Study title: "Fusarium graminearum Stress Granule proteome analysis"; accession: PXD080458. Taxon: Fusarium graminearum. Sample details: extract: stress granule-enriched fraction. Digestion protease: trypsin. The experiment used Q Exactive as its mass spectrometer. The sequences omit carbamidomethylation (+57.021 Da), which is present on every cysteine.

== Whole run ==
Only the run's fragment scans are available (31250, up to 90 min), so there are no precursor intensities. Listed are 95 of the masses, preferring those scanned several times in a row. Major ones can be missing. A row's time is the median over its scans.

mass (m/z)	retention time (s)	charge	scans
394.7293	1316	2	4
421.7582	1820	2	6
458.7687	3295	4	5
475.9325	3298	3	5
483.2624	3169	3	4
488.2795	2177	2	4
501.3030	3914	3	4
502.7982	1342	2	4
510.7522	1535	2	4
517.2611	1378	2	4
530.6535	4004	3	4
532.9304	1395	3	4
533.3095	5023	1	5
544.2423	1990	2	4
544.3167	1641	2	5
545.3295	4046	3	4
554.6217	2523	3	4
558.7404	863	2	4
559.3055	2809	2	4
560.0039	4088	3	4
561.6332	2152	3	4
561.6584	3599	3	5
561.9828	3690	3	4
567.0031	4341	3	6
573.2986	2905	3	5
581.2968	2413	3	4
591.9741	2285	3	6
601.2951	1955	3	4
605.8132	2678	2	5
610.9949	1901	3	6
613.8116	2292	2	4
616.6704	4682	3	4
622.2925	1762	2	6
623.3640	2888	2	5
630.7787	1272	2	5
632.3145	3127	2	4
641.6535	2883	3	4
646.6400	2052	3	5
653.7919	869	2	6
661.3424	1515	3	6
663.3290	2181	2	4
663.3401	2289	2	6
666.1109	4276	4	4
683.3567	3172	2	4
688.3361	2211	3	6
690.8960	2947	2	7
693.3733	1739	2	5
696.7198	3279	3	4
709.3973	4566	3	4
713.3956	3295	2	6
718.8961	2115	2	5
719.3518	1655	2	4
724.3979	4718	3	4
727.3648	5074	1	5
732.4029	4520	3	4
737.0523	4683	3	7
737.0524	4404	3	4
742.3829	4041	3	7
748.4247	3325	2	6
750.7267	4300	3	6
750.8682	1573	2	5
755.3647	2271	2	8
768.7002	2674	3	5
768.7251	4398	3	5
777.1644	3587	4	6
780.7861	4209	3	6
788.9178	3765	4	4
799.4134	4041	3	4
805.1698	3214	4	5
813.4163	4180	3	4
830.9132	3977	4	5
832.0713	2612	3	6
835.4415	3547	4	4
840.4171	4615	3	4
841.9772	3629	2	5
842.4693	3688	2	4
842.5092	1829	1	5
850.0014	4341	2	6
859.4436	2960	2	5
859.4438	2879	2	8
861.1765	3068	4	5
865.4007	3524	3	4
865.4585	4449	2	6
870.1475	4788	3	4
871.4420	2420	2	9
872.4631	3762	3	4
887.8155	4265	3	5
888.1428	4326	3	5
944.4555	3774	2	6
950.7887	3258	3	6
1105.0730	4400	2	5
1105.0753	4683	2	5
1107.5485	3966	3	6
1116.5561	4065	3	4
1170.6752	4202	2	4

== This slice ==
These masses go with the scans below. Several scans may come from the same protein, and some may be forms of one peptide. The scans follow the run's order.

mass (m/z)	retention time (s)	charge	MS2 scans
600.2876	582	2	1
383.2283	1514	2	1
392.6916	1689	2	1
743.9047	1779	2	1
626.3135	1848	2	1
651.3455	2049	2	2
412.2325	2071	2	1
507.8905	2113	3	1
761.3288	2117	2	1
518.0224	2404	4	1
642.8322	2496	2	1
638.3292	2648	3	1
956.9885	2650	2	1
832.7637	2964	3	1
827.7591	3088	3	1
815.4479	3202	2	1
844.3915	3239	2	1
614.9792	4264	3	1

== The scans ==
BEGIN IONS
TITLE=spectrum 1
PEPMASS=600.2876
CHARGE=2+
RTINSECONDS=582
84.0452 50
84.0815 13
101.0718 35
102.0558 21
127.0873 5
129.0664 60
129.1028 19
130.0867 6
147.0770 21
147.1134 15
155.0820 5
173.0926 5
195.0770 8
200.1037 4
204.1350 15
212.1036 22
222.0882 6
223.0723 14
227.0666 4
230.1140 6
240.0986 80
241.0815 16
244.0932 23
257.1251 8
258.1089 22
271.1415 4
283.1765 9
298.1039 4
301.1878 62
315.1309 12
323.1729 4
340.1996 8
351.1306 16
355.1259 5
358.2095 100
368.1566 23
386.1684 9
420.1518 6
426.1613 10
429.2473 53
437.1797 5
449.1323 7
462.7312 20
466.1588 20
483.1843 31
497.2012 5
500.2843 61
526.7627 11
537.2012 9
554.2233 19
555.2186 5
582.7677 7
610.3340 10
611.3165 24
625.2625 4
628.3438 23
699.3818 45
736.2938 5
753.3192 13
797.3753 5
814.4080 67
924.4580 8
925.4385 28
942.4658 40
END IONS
Ion assignments: 147.1134 (y_1); 204.1350 (y_2); 301.1878 (y_3); 358.2095 (y_4); 429.2473 (y_5); 500.2843 (y_6); 628.3438 (y_7); 699.3818 (y_8); 814.4080 (y_9); 942.4658 (y_10); 258.1089 (b_2); 386.1684 (b_3); 129.1028 (y_1-H2O); 130.0867 (y_1-NH3); 283.1765 (y_3-H2O); 340.1996 (y_4-H2O); 611.3165 (y_7-NH3); 797.3753 (y_9-NH3); 924.4580 (y_10-H2O); 925.4385 (y_10-NH3); 462.7312 (y_10-H2O(2+)); 526.7627 (y_11-H2O(2+)); 240.0986 (b_2-H2O); 241.0815 (b_2-NH3); 368.1566 (b_3-H2O); 483.1843 (b_4-H2O); 554.2233 (b_5-H2O); 753.3192 (b_7-H2O); 102.0558 (a_1); 230.1140 (a_2); 127.0873 (internal GP-CO); 129.0664 (internal AG); 155.0820 (internal GP); 200.1037 (internal AQ); 212.1036 (internal GPG); 244.0932 (internal QD); 257.1251 (internal QQ); 271.1415 (internal AQA); 315.1309 (internal QDA); 84.0452 (Imm-E-H2O); 84.0815 (Imm-K-NH3); 101.0718 (Imm-Q)
ID: EQQDAQAAGPGK
Assignment confidence: 0.99
Runners-up: none close

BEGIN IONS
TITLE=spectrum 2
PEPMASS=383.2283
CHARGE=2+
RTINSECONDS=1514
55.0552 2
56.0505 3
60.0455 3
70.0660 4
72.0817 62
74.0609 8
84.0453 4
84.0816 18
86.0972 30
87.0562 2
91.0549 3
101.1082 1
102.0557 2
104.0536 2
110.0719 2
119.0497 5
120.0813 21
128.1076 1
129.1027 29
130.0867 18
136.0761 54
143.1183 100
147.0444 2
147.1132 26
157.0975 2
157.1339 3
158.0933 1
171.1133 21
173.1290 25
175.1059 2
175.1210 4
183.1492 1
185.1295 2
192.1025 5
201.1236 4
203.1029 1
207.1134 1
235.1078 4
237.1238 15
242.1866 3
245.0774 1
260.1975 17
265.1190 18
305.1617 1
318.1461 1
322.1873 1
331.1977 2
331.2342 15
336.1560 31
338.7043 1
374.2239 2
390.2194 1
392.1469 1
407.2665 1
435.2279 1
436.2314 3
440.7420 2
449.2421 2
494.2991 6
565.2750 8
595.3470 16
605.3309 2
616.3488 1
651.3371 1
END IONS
Ion assignments: 147.1132 (y_1); 260.1975 (y_2); 331.2342 (y_3); 494.2991 (y_4); 595.3470 (y_5); 171.1133 (b_2); 435.2279 (b_4); 129.1027 (y_1-H2O); 130.0867 (y_1-NH3); 242.1866 (y_2-H2O); 338.7043 (y_6-H2O(2+)); 143.1183 (a_2); 374.2239 (precursor-H2O(2+)); 157.1339 (internal AL-CO); 173.1290 (internal VT-CO); 185.1295 (internal AL); 201.1236 (internal VT); 207.1134 (internal YA-CO); 235.1078 (internal YA); 237.1238 (internal TY-CO); 265.1190 (internal TY); 318.1461 (internal TYA-H2O); 336.1560 (internal TYA); 449.2421 (internal TYAL); 72.0817 (Imm-V); 74.0609 (Imm-T); 84.0816 (Imm-K-NH3); 86.0972 (Imm-L/I); 101.1082 (Imm-K); 136.0761 (Imm-Y)
ID: AVTYALK
Assignment confidence: 0.99
Runners-up: none close

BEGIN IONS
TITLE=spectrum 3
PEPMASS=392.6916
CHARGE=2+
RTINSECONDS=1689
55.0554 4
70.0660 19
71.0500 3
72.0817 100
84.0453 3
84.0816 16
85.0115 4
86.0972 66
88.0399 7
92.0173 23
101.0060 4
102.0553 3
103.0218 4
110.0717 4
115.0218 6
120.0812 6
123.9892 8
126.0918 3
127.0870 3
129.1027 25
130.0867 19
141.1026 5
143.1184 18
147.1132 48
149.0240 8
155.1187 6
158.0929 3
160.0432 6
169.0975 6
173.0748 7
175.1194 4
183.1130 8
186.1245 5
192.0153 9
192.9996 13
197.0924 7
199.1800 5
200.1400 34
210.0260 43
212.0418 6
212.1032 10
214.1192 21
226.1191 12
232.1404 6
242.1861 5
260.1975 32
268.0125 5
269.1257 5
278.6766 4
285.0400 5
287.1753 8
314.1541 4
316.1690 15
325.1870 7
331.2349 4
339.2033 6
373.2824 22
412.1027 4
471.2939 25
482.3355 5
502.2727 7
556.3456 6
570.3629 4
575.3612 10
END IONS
Ion assignments: nothing assigned
ID: unknown

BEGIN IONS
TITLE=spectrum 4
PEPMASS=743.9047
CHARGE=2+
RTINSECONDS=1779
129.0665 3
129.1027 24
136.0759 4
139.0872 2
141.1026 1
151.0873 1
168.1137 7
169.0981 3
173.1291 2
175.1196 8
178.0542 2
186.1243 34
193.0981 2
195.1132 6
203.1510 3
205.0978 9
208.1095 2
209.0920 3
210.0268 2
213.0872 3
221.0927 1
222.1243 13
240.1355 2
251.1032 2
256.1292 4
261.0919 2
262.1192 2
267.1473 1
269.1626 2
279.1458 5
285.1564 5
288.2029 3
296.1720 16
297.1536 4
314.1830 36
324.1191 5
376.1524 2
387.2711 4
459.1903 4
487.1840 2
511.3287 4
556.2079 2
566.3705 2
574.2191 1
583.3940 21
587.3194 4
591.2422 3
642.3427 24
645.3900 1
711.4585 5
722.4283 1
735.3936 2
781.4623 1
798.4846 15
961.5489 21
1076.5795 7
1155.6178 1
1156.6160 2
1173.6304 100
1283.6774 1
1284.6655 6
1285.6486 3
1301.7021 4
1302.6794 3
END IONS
Ion assignments: 175.1196 (y_1); 288.2029 (y_2); 387.2711 (y_3); 583.3940 (y_5); 711.4585 (y_6); 798.4846 (y_7); 961.5489 (y_8); 1076.5795 (y_9); 1173.6304 (y_10); 587.3194 (y_10(2+)); 186.1243 (b_2); 314.1830 (b_3); 566.3705 (y_5-NH3); 781.4623 (y_7-NH3); 1155.6178 (y_10-H2O); 1283.6774 (y_11-H2O); 1284.6655 (y_11-NH3); 642.3427 (y_11-H2O(2+)); 168.1137 (b_2-H2O); 169.0981 (b_2-NH3); 296.1720 (b_3-H2O); 297.1536 (b_3-NH3); 735.3936 (precursor-NH3(2+)); 213.0872 (internal PD); 251.1032 (internal YS); 376.1524 (internal PDY); 591.2422 (internal PDYSQ); 136.0759 (Imm-Y)
ID: GKQPDYSQPVVLR
Assignment confidence: 0.99
Runners-up: none close

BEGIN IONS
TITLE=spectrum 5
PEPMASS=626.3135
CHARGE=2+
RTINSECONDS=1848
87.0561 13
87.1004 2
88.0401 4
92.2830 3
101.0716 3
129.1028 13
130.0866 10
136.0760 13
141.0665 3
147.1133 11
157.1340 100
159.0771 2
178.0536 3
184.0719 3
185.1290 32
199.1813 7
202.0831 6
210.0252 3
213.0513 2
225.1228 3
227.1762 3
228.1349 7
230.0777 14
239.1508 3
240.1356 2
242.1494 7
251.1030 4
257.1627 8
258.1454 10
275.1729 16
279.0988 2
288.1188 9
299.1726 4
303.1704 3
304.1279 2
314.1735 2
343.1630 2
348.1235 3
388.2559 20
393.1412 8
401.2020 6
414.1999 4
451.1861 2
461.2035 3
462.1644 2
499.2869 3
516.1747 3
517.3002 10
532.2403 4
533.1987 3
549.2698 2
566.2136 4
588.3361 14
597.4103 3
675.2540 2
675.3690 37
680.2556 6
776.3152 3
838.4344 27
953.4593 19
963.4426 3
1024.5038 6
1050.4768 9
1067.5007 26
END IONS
Ion assignments: 147.1133 (y_1); 275.1729 (y_2); 388.2559 (y_3); 517.3002 (y_4); 588.3361 (y_5); 675.3690 (y_6); 838.4344 (y_7); 953.4593 (y_8); 1067.5007 (y_9); 185.1290 (b_2); 299.1726 (b_3); 414.1999 (b_4); 129.1028 (y_1-H2O); 130.0866 (y_1-NH3); 257.1627 (y_2-H2O); 258.1454 (y_2-NH3); 499.2869 (y_4-H2O); 1050.4768 (y_9-NH3); 157.1340 (a_2); 141.0665 (internal SA-H2O); 159.0771 (internal SA); 202.0831 (internal ND-CO); 228.1349 (internal LN); 230.0777 (internal ND); 242.1494 (internal LQ); 251.1030 (internal YS); 279.0988 (internal DY); 288.1188 (internal SAE); 314.1735 (internal AEL); 343.1630 (internal LND); 393.1412 (internal NDY); 401.2020 (internal SAEL); 451.1861 (internal YSAE); 87.0561 (Imm-N); 88.0401 (Imm-D); 101.0716 (Imm-Q); 136.0760 (Imm-Y)
ID: ALNDYSAELQK
Assignment confidence: 0.99
Runners-up: none close

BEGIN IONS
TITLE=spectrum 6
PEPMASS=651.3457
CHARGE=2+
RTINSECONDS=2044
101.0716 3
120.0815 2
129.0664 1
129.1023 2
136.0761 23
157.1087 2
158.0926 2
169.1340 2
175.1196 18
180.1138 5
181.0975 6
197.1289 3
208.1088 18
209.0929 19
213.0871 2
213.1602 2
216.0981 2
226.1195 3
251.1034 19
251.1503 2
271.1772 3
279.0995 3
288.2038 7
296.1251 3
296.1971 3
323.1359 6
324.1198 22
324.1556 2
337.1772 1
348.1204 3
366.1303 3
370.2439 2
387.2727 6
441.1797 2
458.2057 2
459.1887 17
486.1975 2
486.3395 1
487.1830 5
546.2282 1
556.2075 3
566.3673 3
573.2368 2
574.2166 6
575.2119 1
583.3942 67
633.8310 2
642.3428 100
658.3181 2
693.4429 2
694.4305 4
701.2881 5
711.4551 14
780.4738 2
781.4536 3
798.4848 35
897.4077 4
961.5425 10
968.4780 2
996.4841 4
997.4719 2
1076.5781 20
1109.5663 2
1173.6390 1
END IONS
Against scan 4, the neutral mass is about 185.12 Da lighter. Recurring here: scan 4's y_2, y_3, y_5, y_6, y_7, y_8, y_9 and y_10.
Ion assignments: 175.1196 (y_1); 288.2038 (y_2); 387.2727 (y_3); 486.3395 (y_4); 583.3942 (y_5); 711.4551 (y_6); 798.4848 (y_7); 961.5425 (y_8); 1076.5781 (y_9); 1173.6390 (y_10); 226.1195 (b_2); 157.1087 (y_1-H2O); 158.0926 (y_1-NH3); 271.1772 (y_2-NH3); 370.2439 (y_3-NH3); 566.3673 (y_5-NH3); 694.4305 (y_6-NH3); 780.4738 (y_7-H2O); 781.4536 (y_7-NH3); 208.1088 (b_2-H2O); 209.0929 (b_2-NH3); 323.1359 (b_3-H2O); 324.1198 (b_3-NH3); 486.1975 (b_4-H2O); 487.1830 (b_4-NH3); 573.2368 (b_5-H2O); 574.2166 (b_5-NH3); 701.2881 (b_6-H2O); 897.4077 (b_8-H2O); 996.4841 (b_9-H2O); 997.4719 (b_9-NH3); 1109.5663 (b_10-H2O); 101.0716 (a_1); 642.3428 (precursor-H2O(2+)); 169.1340 (internal PV-CO); 197.1289 (internal PV); 213.0871 (internal PD); 213.1602 (internal VL); 216.0981 (internal SQ); 251.1034 (internal YS); 279.0995 (internal DY); 296.1971 (internal PVV); 348.1204 (internal DYS-H2O); 366.1303 (internal DYS); 136.0761 (Imm-Y)
ID: QPDYSQPVVLR
Assignment confidence: 0.99
Runners-up: none close

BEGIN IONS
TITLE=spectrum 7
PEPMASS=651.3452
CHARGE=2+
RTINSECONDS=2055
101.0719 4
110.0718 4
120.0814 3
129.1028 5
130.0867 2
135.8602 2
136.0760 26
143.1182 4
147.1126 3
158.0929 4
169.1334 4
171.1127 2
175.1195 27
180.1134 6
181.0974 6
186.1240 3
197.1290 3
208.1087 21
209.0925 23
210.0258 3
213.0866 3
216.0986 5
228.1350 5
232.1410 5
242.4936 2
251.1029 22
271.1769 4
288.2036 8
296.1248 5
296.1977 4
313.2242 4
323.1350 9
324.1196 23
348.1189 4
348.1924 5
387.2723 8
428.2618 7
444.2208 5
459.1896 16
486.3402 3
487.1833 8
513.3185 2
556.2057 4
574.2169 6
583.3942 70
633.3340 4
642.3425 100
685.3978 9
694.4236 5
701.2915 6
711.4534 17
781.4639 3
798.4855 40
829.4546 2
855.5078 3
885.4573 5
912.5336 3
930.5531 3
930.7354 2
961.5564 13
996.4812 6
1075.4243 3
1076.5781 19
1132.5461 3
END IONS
The same precursor as scan 6 and at about the same time. Shared peaks include that scan's y_2, y_3, y_4, y_5, y_6, y_7, y_8 and y_9.
Ion assignments: 175.1195 (y_1); 288.2036 (y_2); 387.2723 (y_3); 486.3402 (y_4); 583.3942 (y_5); 711.4534 (y_6); 798.4855 (y_7); 961.5564 (y_8); 1076.5781 (y_9); 158.0929 (y_1-NH3); 271.1769 (y_2-NH3); 694.4236 (y_6-NH3); 781.4639 (y_7-NH3); 208.1087 (b_2-H2O); 209.0925 (b_2-NH3); 323.1350 (b_3-H2O); 324.1196 (b_3-NH3); 487.1833 (b_4-NH3); 574.2169 (b_5-NH3); 701.2915 (b_6-H2O); 996.4812 (b_9-H2O); 101.0719 (a_1); 642.3425 (precursor-H2O(2+)); 169.1334 (internal PV-CO); 197.1290 (internal PV); 213.0866 (internal PD); 216.0986 (internal SQ); 251.1029 (internal YS); 296.1977 (internal PVV); 136.0760 (Imm-Y)
ID: QPDYSQPVVLR
Assignment confidence: 0.99
Runners-up: none close

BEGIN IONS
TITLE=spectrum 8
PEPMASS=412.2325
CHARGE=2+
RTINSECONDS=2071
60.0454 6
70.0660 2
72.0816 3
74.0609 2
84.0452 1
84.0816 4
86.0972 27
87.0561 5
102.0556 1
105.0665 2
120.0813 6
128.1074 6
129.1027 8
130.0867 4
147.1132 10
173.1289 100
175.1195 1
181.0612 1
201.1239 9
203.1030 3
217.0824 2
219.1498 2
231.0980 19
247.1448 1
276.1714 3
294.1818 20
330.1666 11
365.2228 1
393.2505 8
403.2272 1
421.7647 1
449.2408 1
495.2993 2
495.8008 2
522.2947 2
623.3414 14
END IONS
Ion assignments: 147.1132 (y_1); 294.1818 (y_2); 393.2505 (y_3); 522.2947 (y_4); 623.3414 (y_5); 201.1239 (b_2); 129.1027 (y_1-H2O); 130.0867 (y_1-NH3); 276.1714 (y_2-H2O); 60.0454 (a_1); 173.1289 (a_2); 403.2272 (precursor-H2O(2+)); 203.1030 (internal TE-CO); 219.1498 (internal VF-CO); 231.0980 (internal TE); 247.1448 (internal VF); 330.1666 (internal TEV); 72.0816 (Imm-V); 74.0609 (Imm-T); 84.0452 (Imm-E-H2O); 84.0816 (Imm-K-NH3); 86.0972 (Imm-L/I); 102.0556 (Imm-E); 120.0813 (Imm-F)
ID: SITEVFK
Assignment confidence: 0.99
Runners-up: none close

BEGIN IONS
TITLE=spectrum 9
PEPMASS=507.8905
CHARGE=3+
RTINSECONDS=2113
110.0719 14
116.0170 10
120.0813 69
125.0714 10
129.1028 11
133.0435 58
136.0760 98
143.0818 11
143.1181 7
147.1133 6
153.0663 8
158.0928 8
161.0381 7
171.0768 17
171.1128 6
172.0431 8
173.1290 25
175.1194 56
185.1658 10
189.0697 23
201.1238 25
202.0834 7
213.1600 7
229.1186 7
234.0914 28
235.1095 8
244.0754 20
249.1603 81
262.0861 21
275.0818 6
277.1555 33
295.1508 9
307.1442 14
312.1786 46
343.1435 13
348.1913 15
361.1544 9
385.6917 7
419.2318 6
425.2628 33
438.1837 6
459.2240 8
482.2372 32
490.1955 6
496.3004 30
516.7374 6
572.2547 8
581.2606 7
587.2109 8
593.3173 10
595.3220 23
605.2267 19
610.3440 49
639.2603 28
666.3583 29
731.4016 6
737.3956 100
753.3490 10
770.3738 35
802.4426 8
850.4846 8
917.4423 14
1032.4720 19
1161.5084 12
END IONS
Ion assignments: 175.1194 (y_1); 312.1786 (y_2); 425.2628 (y_3); 496.3004 (y_4); 610.3440 (y_5); 770.3738 (y_6); 385.6917 (y_6(2+)); 917.4423 (y_7); 459.2240 (y_7(2+)); 1032.4720 (y_8); 516.7374 (y_8(2+)); 1161.5084 (y_9); 581.2606 (y_9(2+)); 262.0861 (b_2); 361.1544 (b_3); 490.1955 (b_4); 605.2267 (b_5); 158.0928 (y_1-NH3); 295.1508 (y_2-NH3); 593.3173 (y_5-NH3); 753.3490 (y_6-NH3); 572.2547 (y_9-H2O(2+)); 244.0754 (b_2-H2O); 343.1435 (b_3-H2O); 587.2109 (b_5-H2O); 133.0435 (a_1); 234.0914 (a_2); 173.1290 (internal TV-CO); 201.1238 (internal TV); 229.1186 (internal VE); 275.0818 (internal CN); 110.0719 (Imm-H); 120.0813 (Imm-F)
ID: CTVEDFCNAIHR
Assignment confidence: 0.99
Runners-up: none close

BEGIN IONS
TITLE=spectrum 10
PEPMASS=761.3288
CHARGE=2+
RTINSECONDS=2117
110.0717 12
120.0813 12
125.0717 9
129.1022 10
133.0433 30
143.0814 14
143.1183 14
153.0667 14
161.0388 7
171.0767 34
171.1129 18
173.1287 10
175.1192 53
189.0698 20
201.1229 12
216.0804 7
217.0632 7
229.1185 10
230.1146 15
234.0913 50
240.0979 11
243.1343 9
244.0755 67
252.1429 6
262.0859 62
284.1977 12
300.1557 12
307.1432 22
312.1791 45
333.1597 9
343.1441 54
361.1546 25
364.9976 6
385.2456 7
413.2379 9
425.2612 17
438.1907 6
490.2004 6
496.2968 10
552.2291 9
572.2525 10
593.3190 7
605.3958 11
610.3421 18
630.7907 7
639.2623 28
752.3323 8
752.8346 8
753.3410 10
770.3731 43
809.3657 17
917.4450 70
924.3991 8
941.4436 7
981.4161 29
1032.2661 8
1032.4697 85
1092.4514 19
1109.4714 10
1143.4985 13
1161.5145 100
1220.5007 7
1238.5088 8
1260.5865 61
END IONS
The same neutral mass as scan 9, at another charge and at about the same time. Recurring here: that scan's y_2, y_3, y_4, y_5, y_6, y_7, y_8 and y_9.
Ion assignments: 175.1192 (y_1); 312.1791 (y_2); 425.2612 (y_3); 496.2968 (y_4); 610.3421 (y_5); 770.3731 (y_6); 917.4450 (y_7); 1032.4697 (y_8); 1161.5145 (y_9); 1260.5865 (y_10); 630.7907 (y_10(2+)); 262.0859 (b_2); 361.1546 (b_3); 490.2004 (b_4); 593.3190 (y_5-NH3); 753.3410 (y_6-NH3); 1143.4985 (y_9-H2O); 572.2525 (y_9-H2O(2+)); 244.0755 (b_2-H2O); 343.1441 (b_3-H2O); 133.0433 (a_1); 234.0913 (a_2); 333.1597 (a_3); 752.3323 (precursor-H2O(2+)); 173.1287 (internal TV-CO); 201.1229 (internal TV); 229.1185 (internal VE); 110.0717 (Imm-H); 120.0813 (Imm-F); 752.8346 (precursor-H2O(2+) M+1)
ID: CTVEDFCNAIHR
Assignment confidence: 0.99
Runners-up: none close
Likely co-fragmented peptide: LGIEQGDGISNMCK, charge 2, m/z 761.36; its peaks: 171.1129 (b_2); 284.1977 (b_3); 307.1432 (y_2); 413.2379 (b_4); 552.2291 (y_4); 639.2623 (y_5); 809.3657 (y_7); 924.3991 (y_8); 981.4161 (y_9); 1109.4714 (y_10); 1238.5088 (y_11)

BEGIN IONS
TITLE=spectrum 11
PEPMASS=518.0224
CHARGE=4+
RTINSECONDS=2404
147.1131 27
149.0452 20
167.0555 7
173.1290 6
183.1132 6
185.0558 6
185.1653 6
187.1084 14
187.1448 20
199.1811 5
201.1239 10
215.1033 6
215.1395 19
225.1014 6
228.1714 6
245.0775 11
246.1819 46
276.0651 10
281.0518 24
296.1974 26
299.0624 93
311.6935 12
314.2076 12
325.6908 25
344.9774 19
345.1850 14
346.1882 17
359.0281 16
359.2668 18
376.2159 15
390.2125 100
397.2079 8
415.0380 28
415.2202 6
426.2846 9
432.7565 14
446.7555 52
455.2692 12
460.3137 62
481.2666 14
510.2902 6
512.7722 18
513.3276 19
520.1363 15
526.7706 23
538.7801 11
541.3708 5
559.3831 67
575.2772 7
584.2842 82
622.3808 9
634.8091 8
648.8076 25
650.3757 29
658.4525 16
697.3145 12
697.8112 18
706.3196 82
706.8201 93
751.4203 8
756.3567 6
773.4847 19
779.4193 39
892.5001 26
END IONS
Ion assignments: 147.1131 (y_1); 246.1819 (y_2); 359.2668 (y_3); 460.3137 (y_4); 559.3831 (y_5); 658.4525 (y_6); 773.4847 (y_7); 426.2846 (b_4); 650.3757 (b_6); 325.6908 (b_6(2+)); 779.4193 (b_7); 390.2125 (b_7(2+)); 892.5001 (b_8); 446.7555 (b_8(2+)); 526.7706 (b_9(2+)); 584.2842 (b_10(2+)); 648.8076 (b_11(2+)); 706.3196 (b_12(2+)); 228.1714 (y_2-H2O); 541.3708 (y_5-H2O); 575.2772 (b_10-H2O(2+)); 697.3145 (b_12-H2O(2+)); 697.8112 (b_12-NH3(2+)); 622.3808 (a_6); 751.4203 (a_7); 173.1290 (internal LS-CO); 183.1132 (internal LS-H2O); 187.1084 (internal DV-CO); 187.1448 (internal TI-CO); 201.1239 (internal LS); 215.1033 (internal DV); 215.1395 (internal TI); 245.0775 (internal DE); 276.0651 (internal CD); 296.1974 (internal VTI-H2O); 314.2076 (internal VTI); 415.2202 (internal DVVT); 520.1363 (internal CDED); 706.8201 (b_12(2+) M+1)
ID: RVGLSHELCDEDVVTIVK
Assignment confidence: 0.99
Runners-up: none close

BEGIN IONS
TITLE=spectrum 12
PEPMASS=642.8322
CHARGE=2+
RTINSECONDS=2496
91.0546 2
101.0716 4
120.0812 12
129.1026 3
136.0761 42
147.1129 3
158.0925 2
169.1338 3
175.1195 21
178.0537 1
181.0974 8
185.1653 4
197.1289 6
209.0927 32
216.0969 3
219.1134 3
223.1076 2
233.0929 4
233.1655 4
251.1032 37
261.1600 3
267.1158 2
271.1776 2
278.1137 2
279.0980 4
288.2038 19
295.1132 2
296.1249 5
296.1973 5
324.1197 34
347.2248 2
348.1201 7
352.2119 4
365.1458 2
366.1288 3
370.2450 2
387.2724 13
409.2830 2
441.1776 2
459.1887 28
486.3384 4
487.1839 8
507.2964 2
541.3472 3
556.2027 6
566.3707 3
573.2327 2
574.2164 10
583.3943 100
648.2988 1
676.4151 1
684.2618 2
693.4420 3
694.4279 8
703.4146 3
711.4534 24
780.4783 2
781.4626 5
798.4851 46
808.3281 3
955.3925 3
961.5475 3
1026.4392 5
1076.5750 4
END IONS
Compared with scan 7, the neutral mass is about 17.03 Da lighter. The peaks in common include that scan's y_2, y_3, y_4, y_5, y_6, y_7, y_8 and y_9.
Ion assignments: 175.1195 (y_1); 288.2038 (y_2); 387.2724 (y_3); 486.3384 (y_4); 583.3943 (y_5); 711.4534 (y_6); 798.4851 (y_7); 961.5475 (y_8); 1076.5750 (y_9); 209.0927 (b_2); 324.1197 (b_3); 487.1839 (b_4); 574.2164 (b_5); 158.0925 (y_1-NH3); 271.1776 (y_2-NH3); 370.2450 (y_3-NH3); 566.3707 (y_5-NH3); 694.4279 (y_6-NH3); 780.4783 (y_7-H2O); 781.4626 (y_7-NH3); 556.2027 (b_5-H2O); 684.2618 (b_6-H2O); 181.0974 (a_2); 296.1249 (a_3); 459.1887 (a_4); 169.1338 (internal PV-CO); 197.1289 (internal PV); 216.0969 (internal SQ); 223.1076 (internal YS-CO); 233.0929 (internal YS-H2O); 251.1032 (internal YS); 279.0980 (internal DY); 296.1973 (internal PVV); 348.1201 (internal DYS-H2O); 366.1288 (internal DYS); 409.2830 (internal PVVL); 101.0716 (Imm-Q); 136.0761 (Imm-Y)
ID: (pyro)-QPDYSQPVVLR
Assignment confidence: 0.99
Runners-up: none close

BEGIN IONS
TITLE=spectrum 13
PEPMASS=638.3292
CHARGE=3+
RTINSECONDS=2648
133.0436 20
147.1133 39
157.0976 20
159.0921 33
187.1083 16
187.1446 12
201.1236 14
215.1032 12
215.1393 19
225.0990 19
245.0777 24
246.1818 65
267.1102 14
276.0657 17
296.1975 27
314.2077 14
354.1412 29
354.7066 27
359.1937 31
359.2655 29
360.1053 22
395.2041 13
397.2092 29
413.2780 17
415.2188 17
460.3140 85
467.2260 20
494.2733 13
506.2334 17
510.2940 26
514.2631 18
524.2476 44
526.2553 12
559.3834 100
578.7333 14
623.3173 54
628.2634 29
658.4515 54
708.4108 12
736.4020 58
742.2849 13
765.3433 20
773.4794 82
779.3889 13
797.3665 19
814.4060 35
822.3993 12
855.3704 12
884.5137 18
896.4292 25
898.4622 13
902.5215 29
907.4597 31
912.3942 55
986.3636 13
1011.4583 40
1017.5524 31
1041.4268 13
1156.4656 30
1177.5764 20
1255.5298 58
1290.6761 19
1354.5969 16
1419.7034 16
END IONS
Against scan 11, this peptide measures about 156.09 Da lighter. Shared peaks include scan 11's y_1, y_2, y_3, y_4, y_5, y_6 and y_7. Shifted by that mass, divided by the ion's charge: scan 11's b_6 to 494.2733 (b_5 here), b_7 to 623.3173 (b_6 here), b_8 to 736.4020 (b_7 here), b_10(2+) to 506.2334 (b_9(2+) here), b_12(2+) to 628.2634 (b_11(2+) here).
Ion assignments: 147.1133 (y_1); 246.1818 (y_2); 359.2655 (y_3); 460.3140 (y_4); 559.3834 (y_5); 658.4515 (y_6); 773.4794 (y_7); 902.5215 (y_8); 1017.5524 (y_9); 1177.5764 (y_10); 1419.7034 (y_12); 822.3993 (y_14(2+)); 907.4597 (y_16(2+)); 157.0976 (b_2); 494.2733 (b_5); 623.3173 (b_6); 736.4020 (b_7); 896.4292 (b_8); 1011.4583 (b_9); 506.2334 (b_9(2+)); 1255.5298 (b_11); 628.2634 (b_11(2+)); 1354.5969 (b_12); 884.5137 (y_8-H2O); 708.4108 (a_7); 187.1083 (internal DV-CO); 187.1446 (internal TI-CO); 201.1236 (internal LS); 215.1032 (internal DV); 215.1393 (internal TI); 225.0990 (internal SH); 245.0777 (internal DE); 267.1102 (internal HE); 276.0657 (internal CD); 296.1975 (internal VTI-H2O); 314.2077 (internal VTI); 354.1412 (internal SHE); 360.1053 (internal DED); 395.2041 (internal GLSH); 413.2780 (internal VVTI); 415.2188 (internal DVVT); 467.2260 (internal LSHE); 133.0436 (Imm-C(cam))
ID: VGLSHELCDEDVVTIVK
Assignment confidence: 0.99
Runners-up: none close

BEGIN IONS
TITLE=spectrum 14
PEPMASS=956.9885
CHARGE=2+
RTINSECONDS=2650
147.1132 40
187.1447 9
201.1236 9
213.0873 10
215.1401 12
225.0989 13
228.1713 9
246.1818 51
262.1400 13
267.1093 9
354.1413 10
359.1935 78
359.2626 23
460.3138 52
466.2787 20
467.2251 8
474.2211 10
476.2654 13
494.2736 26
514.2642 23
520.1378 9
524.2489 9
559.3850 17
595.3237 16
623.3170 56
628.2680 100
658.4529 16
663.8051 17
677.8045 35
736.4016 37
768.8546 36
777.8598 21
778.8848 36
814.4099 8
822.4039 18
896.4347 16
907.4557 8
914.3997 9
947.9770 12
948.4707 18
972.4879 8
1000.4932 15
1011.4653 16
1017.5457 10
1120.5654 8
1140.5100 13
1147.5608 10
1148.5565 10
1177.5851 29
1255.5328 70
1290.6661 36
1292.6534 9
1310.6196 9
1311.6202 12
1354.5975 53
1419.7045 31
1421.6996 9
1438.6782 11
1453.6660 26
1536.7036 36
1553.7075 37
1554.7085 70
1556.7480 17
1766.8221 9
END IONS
Same neutral mass as scan 13, in a different charge state and at about the same time. The peaks in common include that scan's y_4, y_5, y_6, y_9, y_10, y_12, y_14(2+) and y_16(2+).
Ion assignments: 147.1132 (y_1); 246.1818 (y_2); 359.2626 (y_3); 460.3138 (y_4); 559.3850 (y_5); 658.4529 (y_6); 1017.5457 (y_9); 1177.5851 (y_10); 1290.6661 (y_11); 1419.7045 (y_12); 1556.7480 (y_13); 778.8848 (y_13(2+)); 822.4039 (y_14(2+)); 907.4557 (y_16(2+)); 494.2736 (b_5); 623.3170 (b_6); 736.4016 (b_7); 896.4347 (b_8); 1011.4653 (b_9); 1140.5100 (b_10); 1255.5328 (b_11); 628.2680 (b_11(2+)); 1354.5975 (b_12); 677.8045 (b_12(2+)); 1453.6660 (b_13); 1554.7085 (b_14); 777.8598 (b_14(2+)); 228.1713 (y_2-H2O); 476.2654 (b_5-H2O); 1536.7036 (b_14-H2O); 768.8546 (b_14-H2O(2+)); 466.2787 (a_5); 595.3237 (a_6); 947.9770 (precursor-H2O(2+)); 948.4707 (precursor-NH3(2+)); 187.1447 (internal TI-CO); 201.1236 (internal LS); 215.1401 (internal TI); 225.0989 (internal SH); 267.1093 (internal HE); 354.1413 (internal SHE); 467.2251 (internal LSHE); 520.1378 (internal CDED)
ID: VGLSHELCDEDVVTIVK
Assignment confidence: 0.99
Runners-up: none close

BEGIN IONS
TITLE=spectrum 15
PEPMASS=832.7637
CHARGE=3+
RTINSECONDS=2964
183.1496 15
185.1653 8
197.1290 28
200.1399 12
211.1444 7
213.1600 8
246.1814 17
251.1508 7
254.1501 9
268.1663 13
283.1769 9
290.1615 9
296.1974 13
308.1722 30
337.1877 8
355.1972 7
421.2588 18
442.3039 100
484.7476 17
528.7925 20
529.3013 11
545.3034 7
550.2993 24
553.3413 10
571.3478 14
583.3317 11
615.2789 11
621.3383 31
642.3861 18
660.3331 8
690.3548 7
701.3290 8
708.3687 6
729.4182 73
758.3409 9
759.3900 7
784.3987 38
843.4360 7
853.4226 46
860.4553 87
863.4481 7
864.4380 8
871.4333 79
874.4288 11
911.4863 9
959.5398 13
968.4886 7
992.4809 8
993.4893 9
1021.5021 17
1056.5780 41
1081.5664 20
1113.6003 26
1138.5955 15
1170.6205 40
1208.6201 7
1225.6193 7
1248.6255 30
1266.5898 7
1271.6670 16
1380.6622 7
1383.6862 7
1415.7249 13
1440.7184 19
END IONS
Ion assignments: 246.1814 (y_2); 442.3039 (y_4); 571.3478 (y_5); 642.3861 (y_6); 729.4182 (y_7); 860.4553 (y_8); 1056.5780 (y_10); 528.7925 (y_10(2+)); 1113.6003 (y_11); 1170.6205 (y_12); 1271.6670 (y_13); 1415.7249 (y_15); 708.3687 (y_15(2+)); 308.1722 (b_3); 421.2588 (b_4); 550.2993 (b_5); 621.3383 (b_6); 784.3987 (b_7); 871.4333 (b_8); 968.4886 (b_9); 484.7476 (b_9(2+)); 1081.5664 (b_10); 1138.5955 (b_11); 1225.6193 (b_12); 1383.6862 (b_14); 1440.7184 (b_15); 553.3413 (y_5-H2O); 843.4360 (y_8-NH3); 290.1615 (b_3-H2O); 853.4226 (b_8-H2O); 183.1496 (internal PL-CO); 197.1290 (internal PV); 211.1444 (internal PL); 251.1508 (internal IH); 254.1501 (internal GPV); 268.1663 (internal PLG); 296.1974 (internal PVV); 355.1972 (internal SPLG); 615.2789 (internal PVMSAE)
ID: GIHIEAYSPLGSTGGPVMSAEPVVK
Assignment confidence: 0.99
Runners-up: none close

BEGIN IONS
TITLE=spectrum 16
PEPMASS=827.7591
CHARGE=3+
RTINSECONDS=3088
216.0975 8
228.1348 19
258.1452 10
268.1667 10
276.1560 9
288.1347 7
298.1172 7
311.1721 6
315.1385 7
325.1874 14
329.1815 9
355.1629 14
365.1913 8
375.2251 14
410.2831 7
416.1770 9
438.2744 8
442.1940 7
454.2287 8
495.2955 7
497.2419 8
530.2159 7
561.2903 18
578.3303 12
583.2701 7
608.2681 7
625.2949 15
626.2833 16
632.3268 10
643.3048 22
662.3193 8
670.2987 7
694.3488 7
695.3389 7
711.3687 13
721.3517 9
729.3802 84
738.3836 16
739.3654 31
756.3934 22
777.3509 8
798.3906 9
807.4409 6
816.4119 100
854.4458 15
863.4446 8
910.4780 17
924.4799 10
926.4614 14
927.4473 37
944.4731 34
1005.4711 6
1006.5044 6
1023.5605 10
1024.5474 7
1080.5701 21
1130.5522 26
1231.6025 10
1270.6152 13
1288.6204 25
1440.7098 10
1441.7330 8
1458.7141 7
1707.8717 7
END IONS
Ion assignments: 276.1560 (y_2); 375.2251 (y_3); 561.2903 (y_5); 632.3268 (y_6); 729.3802 (y_7); 365.1913 (y_7(2+)); 816.4119 (y_8); 944.4731 (y_9); 1130.5522 (y_10); 1231.6025 (y_11); 1288.6204 (y_12); 1458.7141 (y_14); 863.4446 (y_17(2+)); 228.1348 (b_2); 329.1815 (b_3); 643.3048 (b_6); 756.3934 (b_7); 924.4799 (b_9); 1080.5701 (b_11); 258.1452 (y_2-H2O); 711.3687 (y_7-H2O); 926.4614 (y_9-H2O); 927.4473 (y_9-NH3); 1270.6152 (y_12-H2O); 1440.7098 (y_14-H2O); 721.3517 (y_14-NH3(2+)); 1707.8717 (y_17-H2O); 854.4458 (y_17-H2O(2+)); 311.1721 (b_3-H2O); 497.2419 (b_5-NH3); 625.2949 (b_6-H2O); 626.2833 (b_6-NH3); 738.3836 (b_7-H2O); 739.3654 (b_7-NH3); 216.0975 (internal NT); 268.1667 (internal PAV); 288.1347 (internal TW); 325.1874 (internal PAVG); 355.1629 (internal PAGE); 416.1770 (internal TGQE); 438.2744 (internal PAVGL); 454.2287 (internal PAGEV); 495.2955 (internal PAVGLG); 583.2701 (internal PAGEVE)
ID: LNTGQEIPAVGLGTWQSPAGEVEK
Assignment confidence: 0.99
Runners-up: none close

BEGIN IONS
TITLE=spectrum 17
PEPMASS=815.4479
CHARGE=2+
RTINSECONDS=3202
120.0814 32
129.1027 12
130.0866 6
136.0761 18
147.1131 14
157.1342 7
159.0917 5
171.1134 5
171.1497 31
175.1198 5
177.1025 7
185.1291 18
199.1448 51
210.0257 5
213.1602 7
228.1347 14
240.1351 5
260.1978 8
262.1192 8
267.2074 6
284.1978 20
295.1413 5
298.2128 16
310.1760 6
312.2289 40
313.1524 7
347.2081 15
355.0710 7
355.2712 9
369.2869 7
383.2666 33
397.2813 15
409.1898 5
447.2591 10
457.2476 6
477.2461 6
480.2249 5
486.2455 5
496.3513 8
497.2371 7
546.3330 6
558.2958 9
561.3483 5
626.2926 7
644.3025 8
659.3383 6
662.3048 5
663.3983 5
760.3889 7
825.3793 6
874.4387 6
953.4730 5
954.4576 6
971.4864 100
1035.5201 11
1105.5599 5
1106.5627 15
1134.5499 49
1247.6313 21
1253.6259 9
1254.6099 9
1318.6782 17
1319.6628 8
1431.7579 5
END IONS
Ion assignments: 147.1131 (y_1); 310.1760 (y_2); 457.2476 (y_3); 558.2958 (y_4); 659.3383 (y_5); 760.3889 (y_6); 874.4387 (y_7); 971.4864 (y_8); 486.2455 (y_8(2+)); 1134.5499 (y_9); 1247.6313 (y_10); 1318.6782 (y_11); 1431.7579 (y_12); 199.1448 (b_2); 312.2289 (b_3); 383.2666 (b_4); 496.3513 (b_5); 129.1027 (y_1-H2O); 130.0866 (y_1-NH3); 953.4730 (y_8-H2O); 954.4576 (y_8-NH3); 477.2461 (y_8-H2O(2+)); 171.1497 (a_2); 355.2712 (a_4); 157.1342 (internal LA-CO); 185.1291 (internal LA); 213.1602 (internal VL); 284.1978 (internal VLA); 295.1413 (internal PNT-H2O); 298.2128 (internal LAL); 313.1524 (internal PNT); 397.2813 (internal VLAL); 120.0814 (Imm-F); 136.0761 (Imm-Y)
ID: VVLALYPNTTTFYK
Assignment confidence: 0.99
Runners-up: none close

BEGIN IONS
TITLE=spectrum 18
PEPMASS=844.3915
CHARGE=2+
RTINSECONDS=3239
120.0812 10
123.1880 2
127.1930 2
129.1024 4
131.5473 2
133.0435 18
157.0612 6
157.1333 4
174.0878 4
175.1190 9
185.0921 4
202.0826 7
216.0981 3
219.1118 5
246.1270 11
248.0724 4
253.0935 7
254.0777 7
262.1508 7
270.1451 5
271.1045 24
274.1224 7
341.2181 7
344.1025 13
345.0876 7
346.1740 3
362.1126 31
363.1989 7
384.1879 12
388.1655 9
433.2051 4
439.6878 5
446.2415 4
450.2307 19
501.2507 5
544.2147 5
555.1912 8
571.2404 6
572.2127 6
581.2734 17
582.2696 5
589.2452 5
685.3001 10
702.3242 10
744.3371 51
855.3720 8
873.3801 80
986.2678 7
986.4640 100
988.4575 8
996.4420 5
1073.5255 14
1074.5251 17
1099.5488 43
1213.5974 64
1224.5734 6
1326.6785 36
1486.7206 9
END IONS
Ion assignments: nothing assigned
ID: unknown

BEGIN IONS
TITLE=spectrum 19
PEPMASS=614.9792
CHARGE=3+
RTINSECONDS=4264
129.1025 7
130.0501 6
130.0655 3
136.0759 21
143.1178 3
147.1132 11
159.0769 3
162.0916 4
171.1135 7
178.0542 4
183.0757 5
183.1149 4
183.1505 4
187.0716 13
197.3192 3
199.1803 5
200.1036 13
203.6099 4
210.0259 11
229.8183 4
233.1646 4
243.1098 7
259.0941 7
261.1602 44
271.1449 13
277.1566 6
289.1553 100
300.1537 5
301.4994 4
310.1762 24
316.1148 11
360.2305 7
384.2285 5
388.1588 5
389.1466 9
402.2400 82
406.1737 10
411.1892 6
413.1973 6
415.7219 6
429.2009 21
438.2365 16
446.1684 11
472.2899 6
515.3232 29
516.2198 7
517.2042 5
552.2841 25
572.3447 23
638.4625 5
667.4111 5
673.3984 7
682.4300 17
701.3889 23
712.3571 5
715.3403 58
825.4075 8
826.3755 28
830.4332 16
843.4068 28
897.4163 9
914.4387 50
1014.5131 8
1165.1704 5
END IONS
Ion assignments: nothing assigned
ID: not identified

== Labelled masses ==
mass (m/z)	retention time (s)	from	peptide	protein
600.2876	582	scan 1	EQQDAQAAGPGK	SGF29 C-terminal domain-containing protein (A0A2H3GTI2)
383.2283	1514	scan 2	AVTYALK	NADP-dependent oxidoreductase domain-containing protein (A0A9N8RL63)
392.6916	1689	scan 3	unassigned	-
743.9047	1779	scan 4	GKQPDYSQPVVLR	Ribosome-interacting GTPase 1 (A0A4E9D638)
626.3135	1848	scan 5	ALNDYSAELQK	NADP-dependent oxidoreductase domain-containing protein (A0A9N8RL63)
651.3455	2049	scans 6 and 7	QPDYSQPVVLR	Ribosome-interacting GTPase 1 (A0A4E9D638)
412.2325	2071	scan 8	SITEVFK	Ribosome-interacting GTPase 1 (A0A4E9D638)
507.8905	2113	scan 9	CTVEDFCNAIHR	Ribosome-interacting GTPase 1 (A0A4E9D638)
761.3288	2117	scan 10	CTVEDFCNAIHR	Ribosome-interacting GTPase 1 (A0A4E9D638)
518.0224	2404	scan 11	RVGLSHELCDEDVVTIVK	Ribosome-interacting GTPase 1 (A0A4E9D638)
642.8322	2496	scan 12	(pyro)-QPDYSQPVVLR	Ribosome-interacting GTPase 1 (A0A4E9D638)
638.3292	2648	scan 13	VGLSHELCDEDVVTIVK	Ribosome-interacting GTPase 1 (A0A4E9D638)
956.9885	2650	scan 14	VGLSHELCDEDVVTIVK	Ribosome-interacting GTPase 1 (A0A4E9D638)
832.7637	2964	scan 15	GIHIEAYSPLGSTGGPVMSAEPVVK	NADP-dependent oxidoreductase domain-containing protein (A0A9N8RL63)
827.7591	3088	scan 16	LNTGQEIPAVGLGTWQSPAGEVEK	NADP-dependent oxidoreductase domain-containing protein (A0A9N8RL63)
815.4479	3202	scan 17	VVLALYPNTTTFYK	SGF29 C-terminal domain-containing protein (A0A2H3GTI2)
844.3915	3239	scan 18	unassigned	-
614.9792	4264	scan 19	unassigned	-

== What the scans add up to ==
- Scans 1 and 17: 2 peptides of SGF29 C-terminal domain-containing protein (FUG_LOCUS542132, A0A2H3GTI2, Gibberella zeae). These scans cover residues 229-240 and 418-431 of its 469 residues.
- Scans 2, 5, 15 and 16: 4 peptides of NADP-dependent oxidoreductase domain-containing protein (MDCFG202_LOCUS464508, A0A9N8RL63, Gibberella zeae). These scans cover residues 59-89, 254-278 and 325-335 of its 357 residues.
- Scans 4, 6, 7, 8, 9, 10, 11, 12, 13 and 14: 6 peptides of Ribosome-interacting GTPase 1 (FUG_LOCUS122124, A0A4E9D638, Gibberella zeae). These scans cover residues 1834-1846, 1850-1868 and 1883-1900 of its 1901 residues.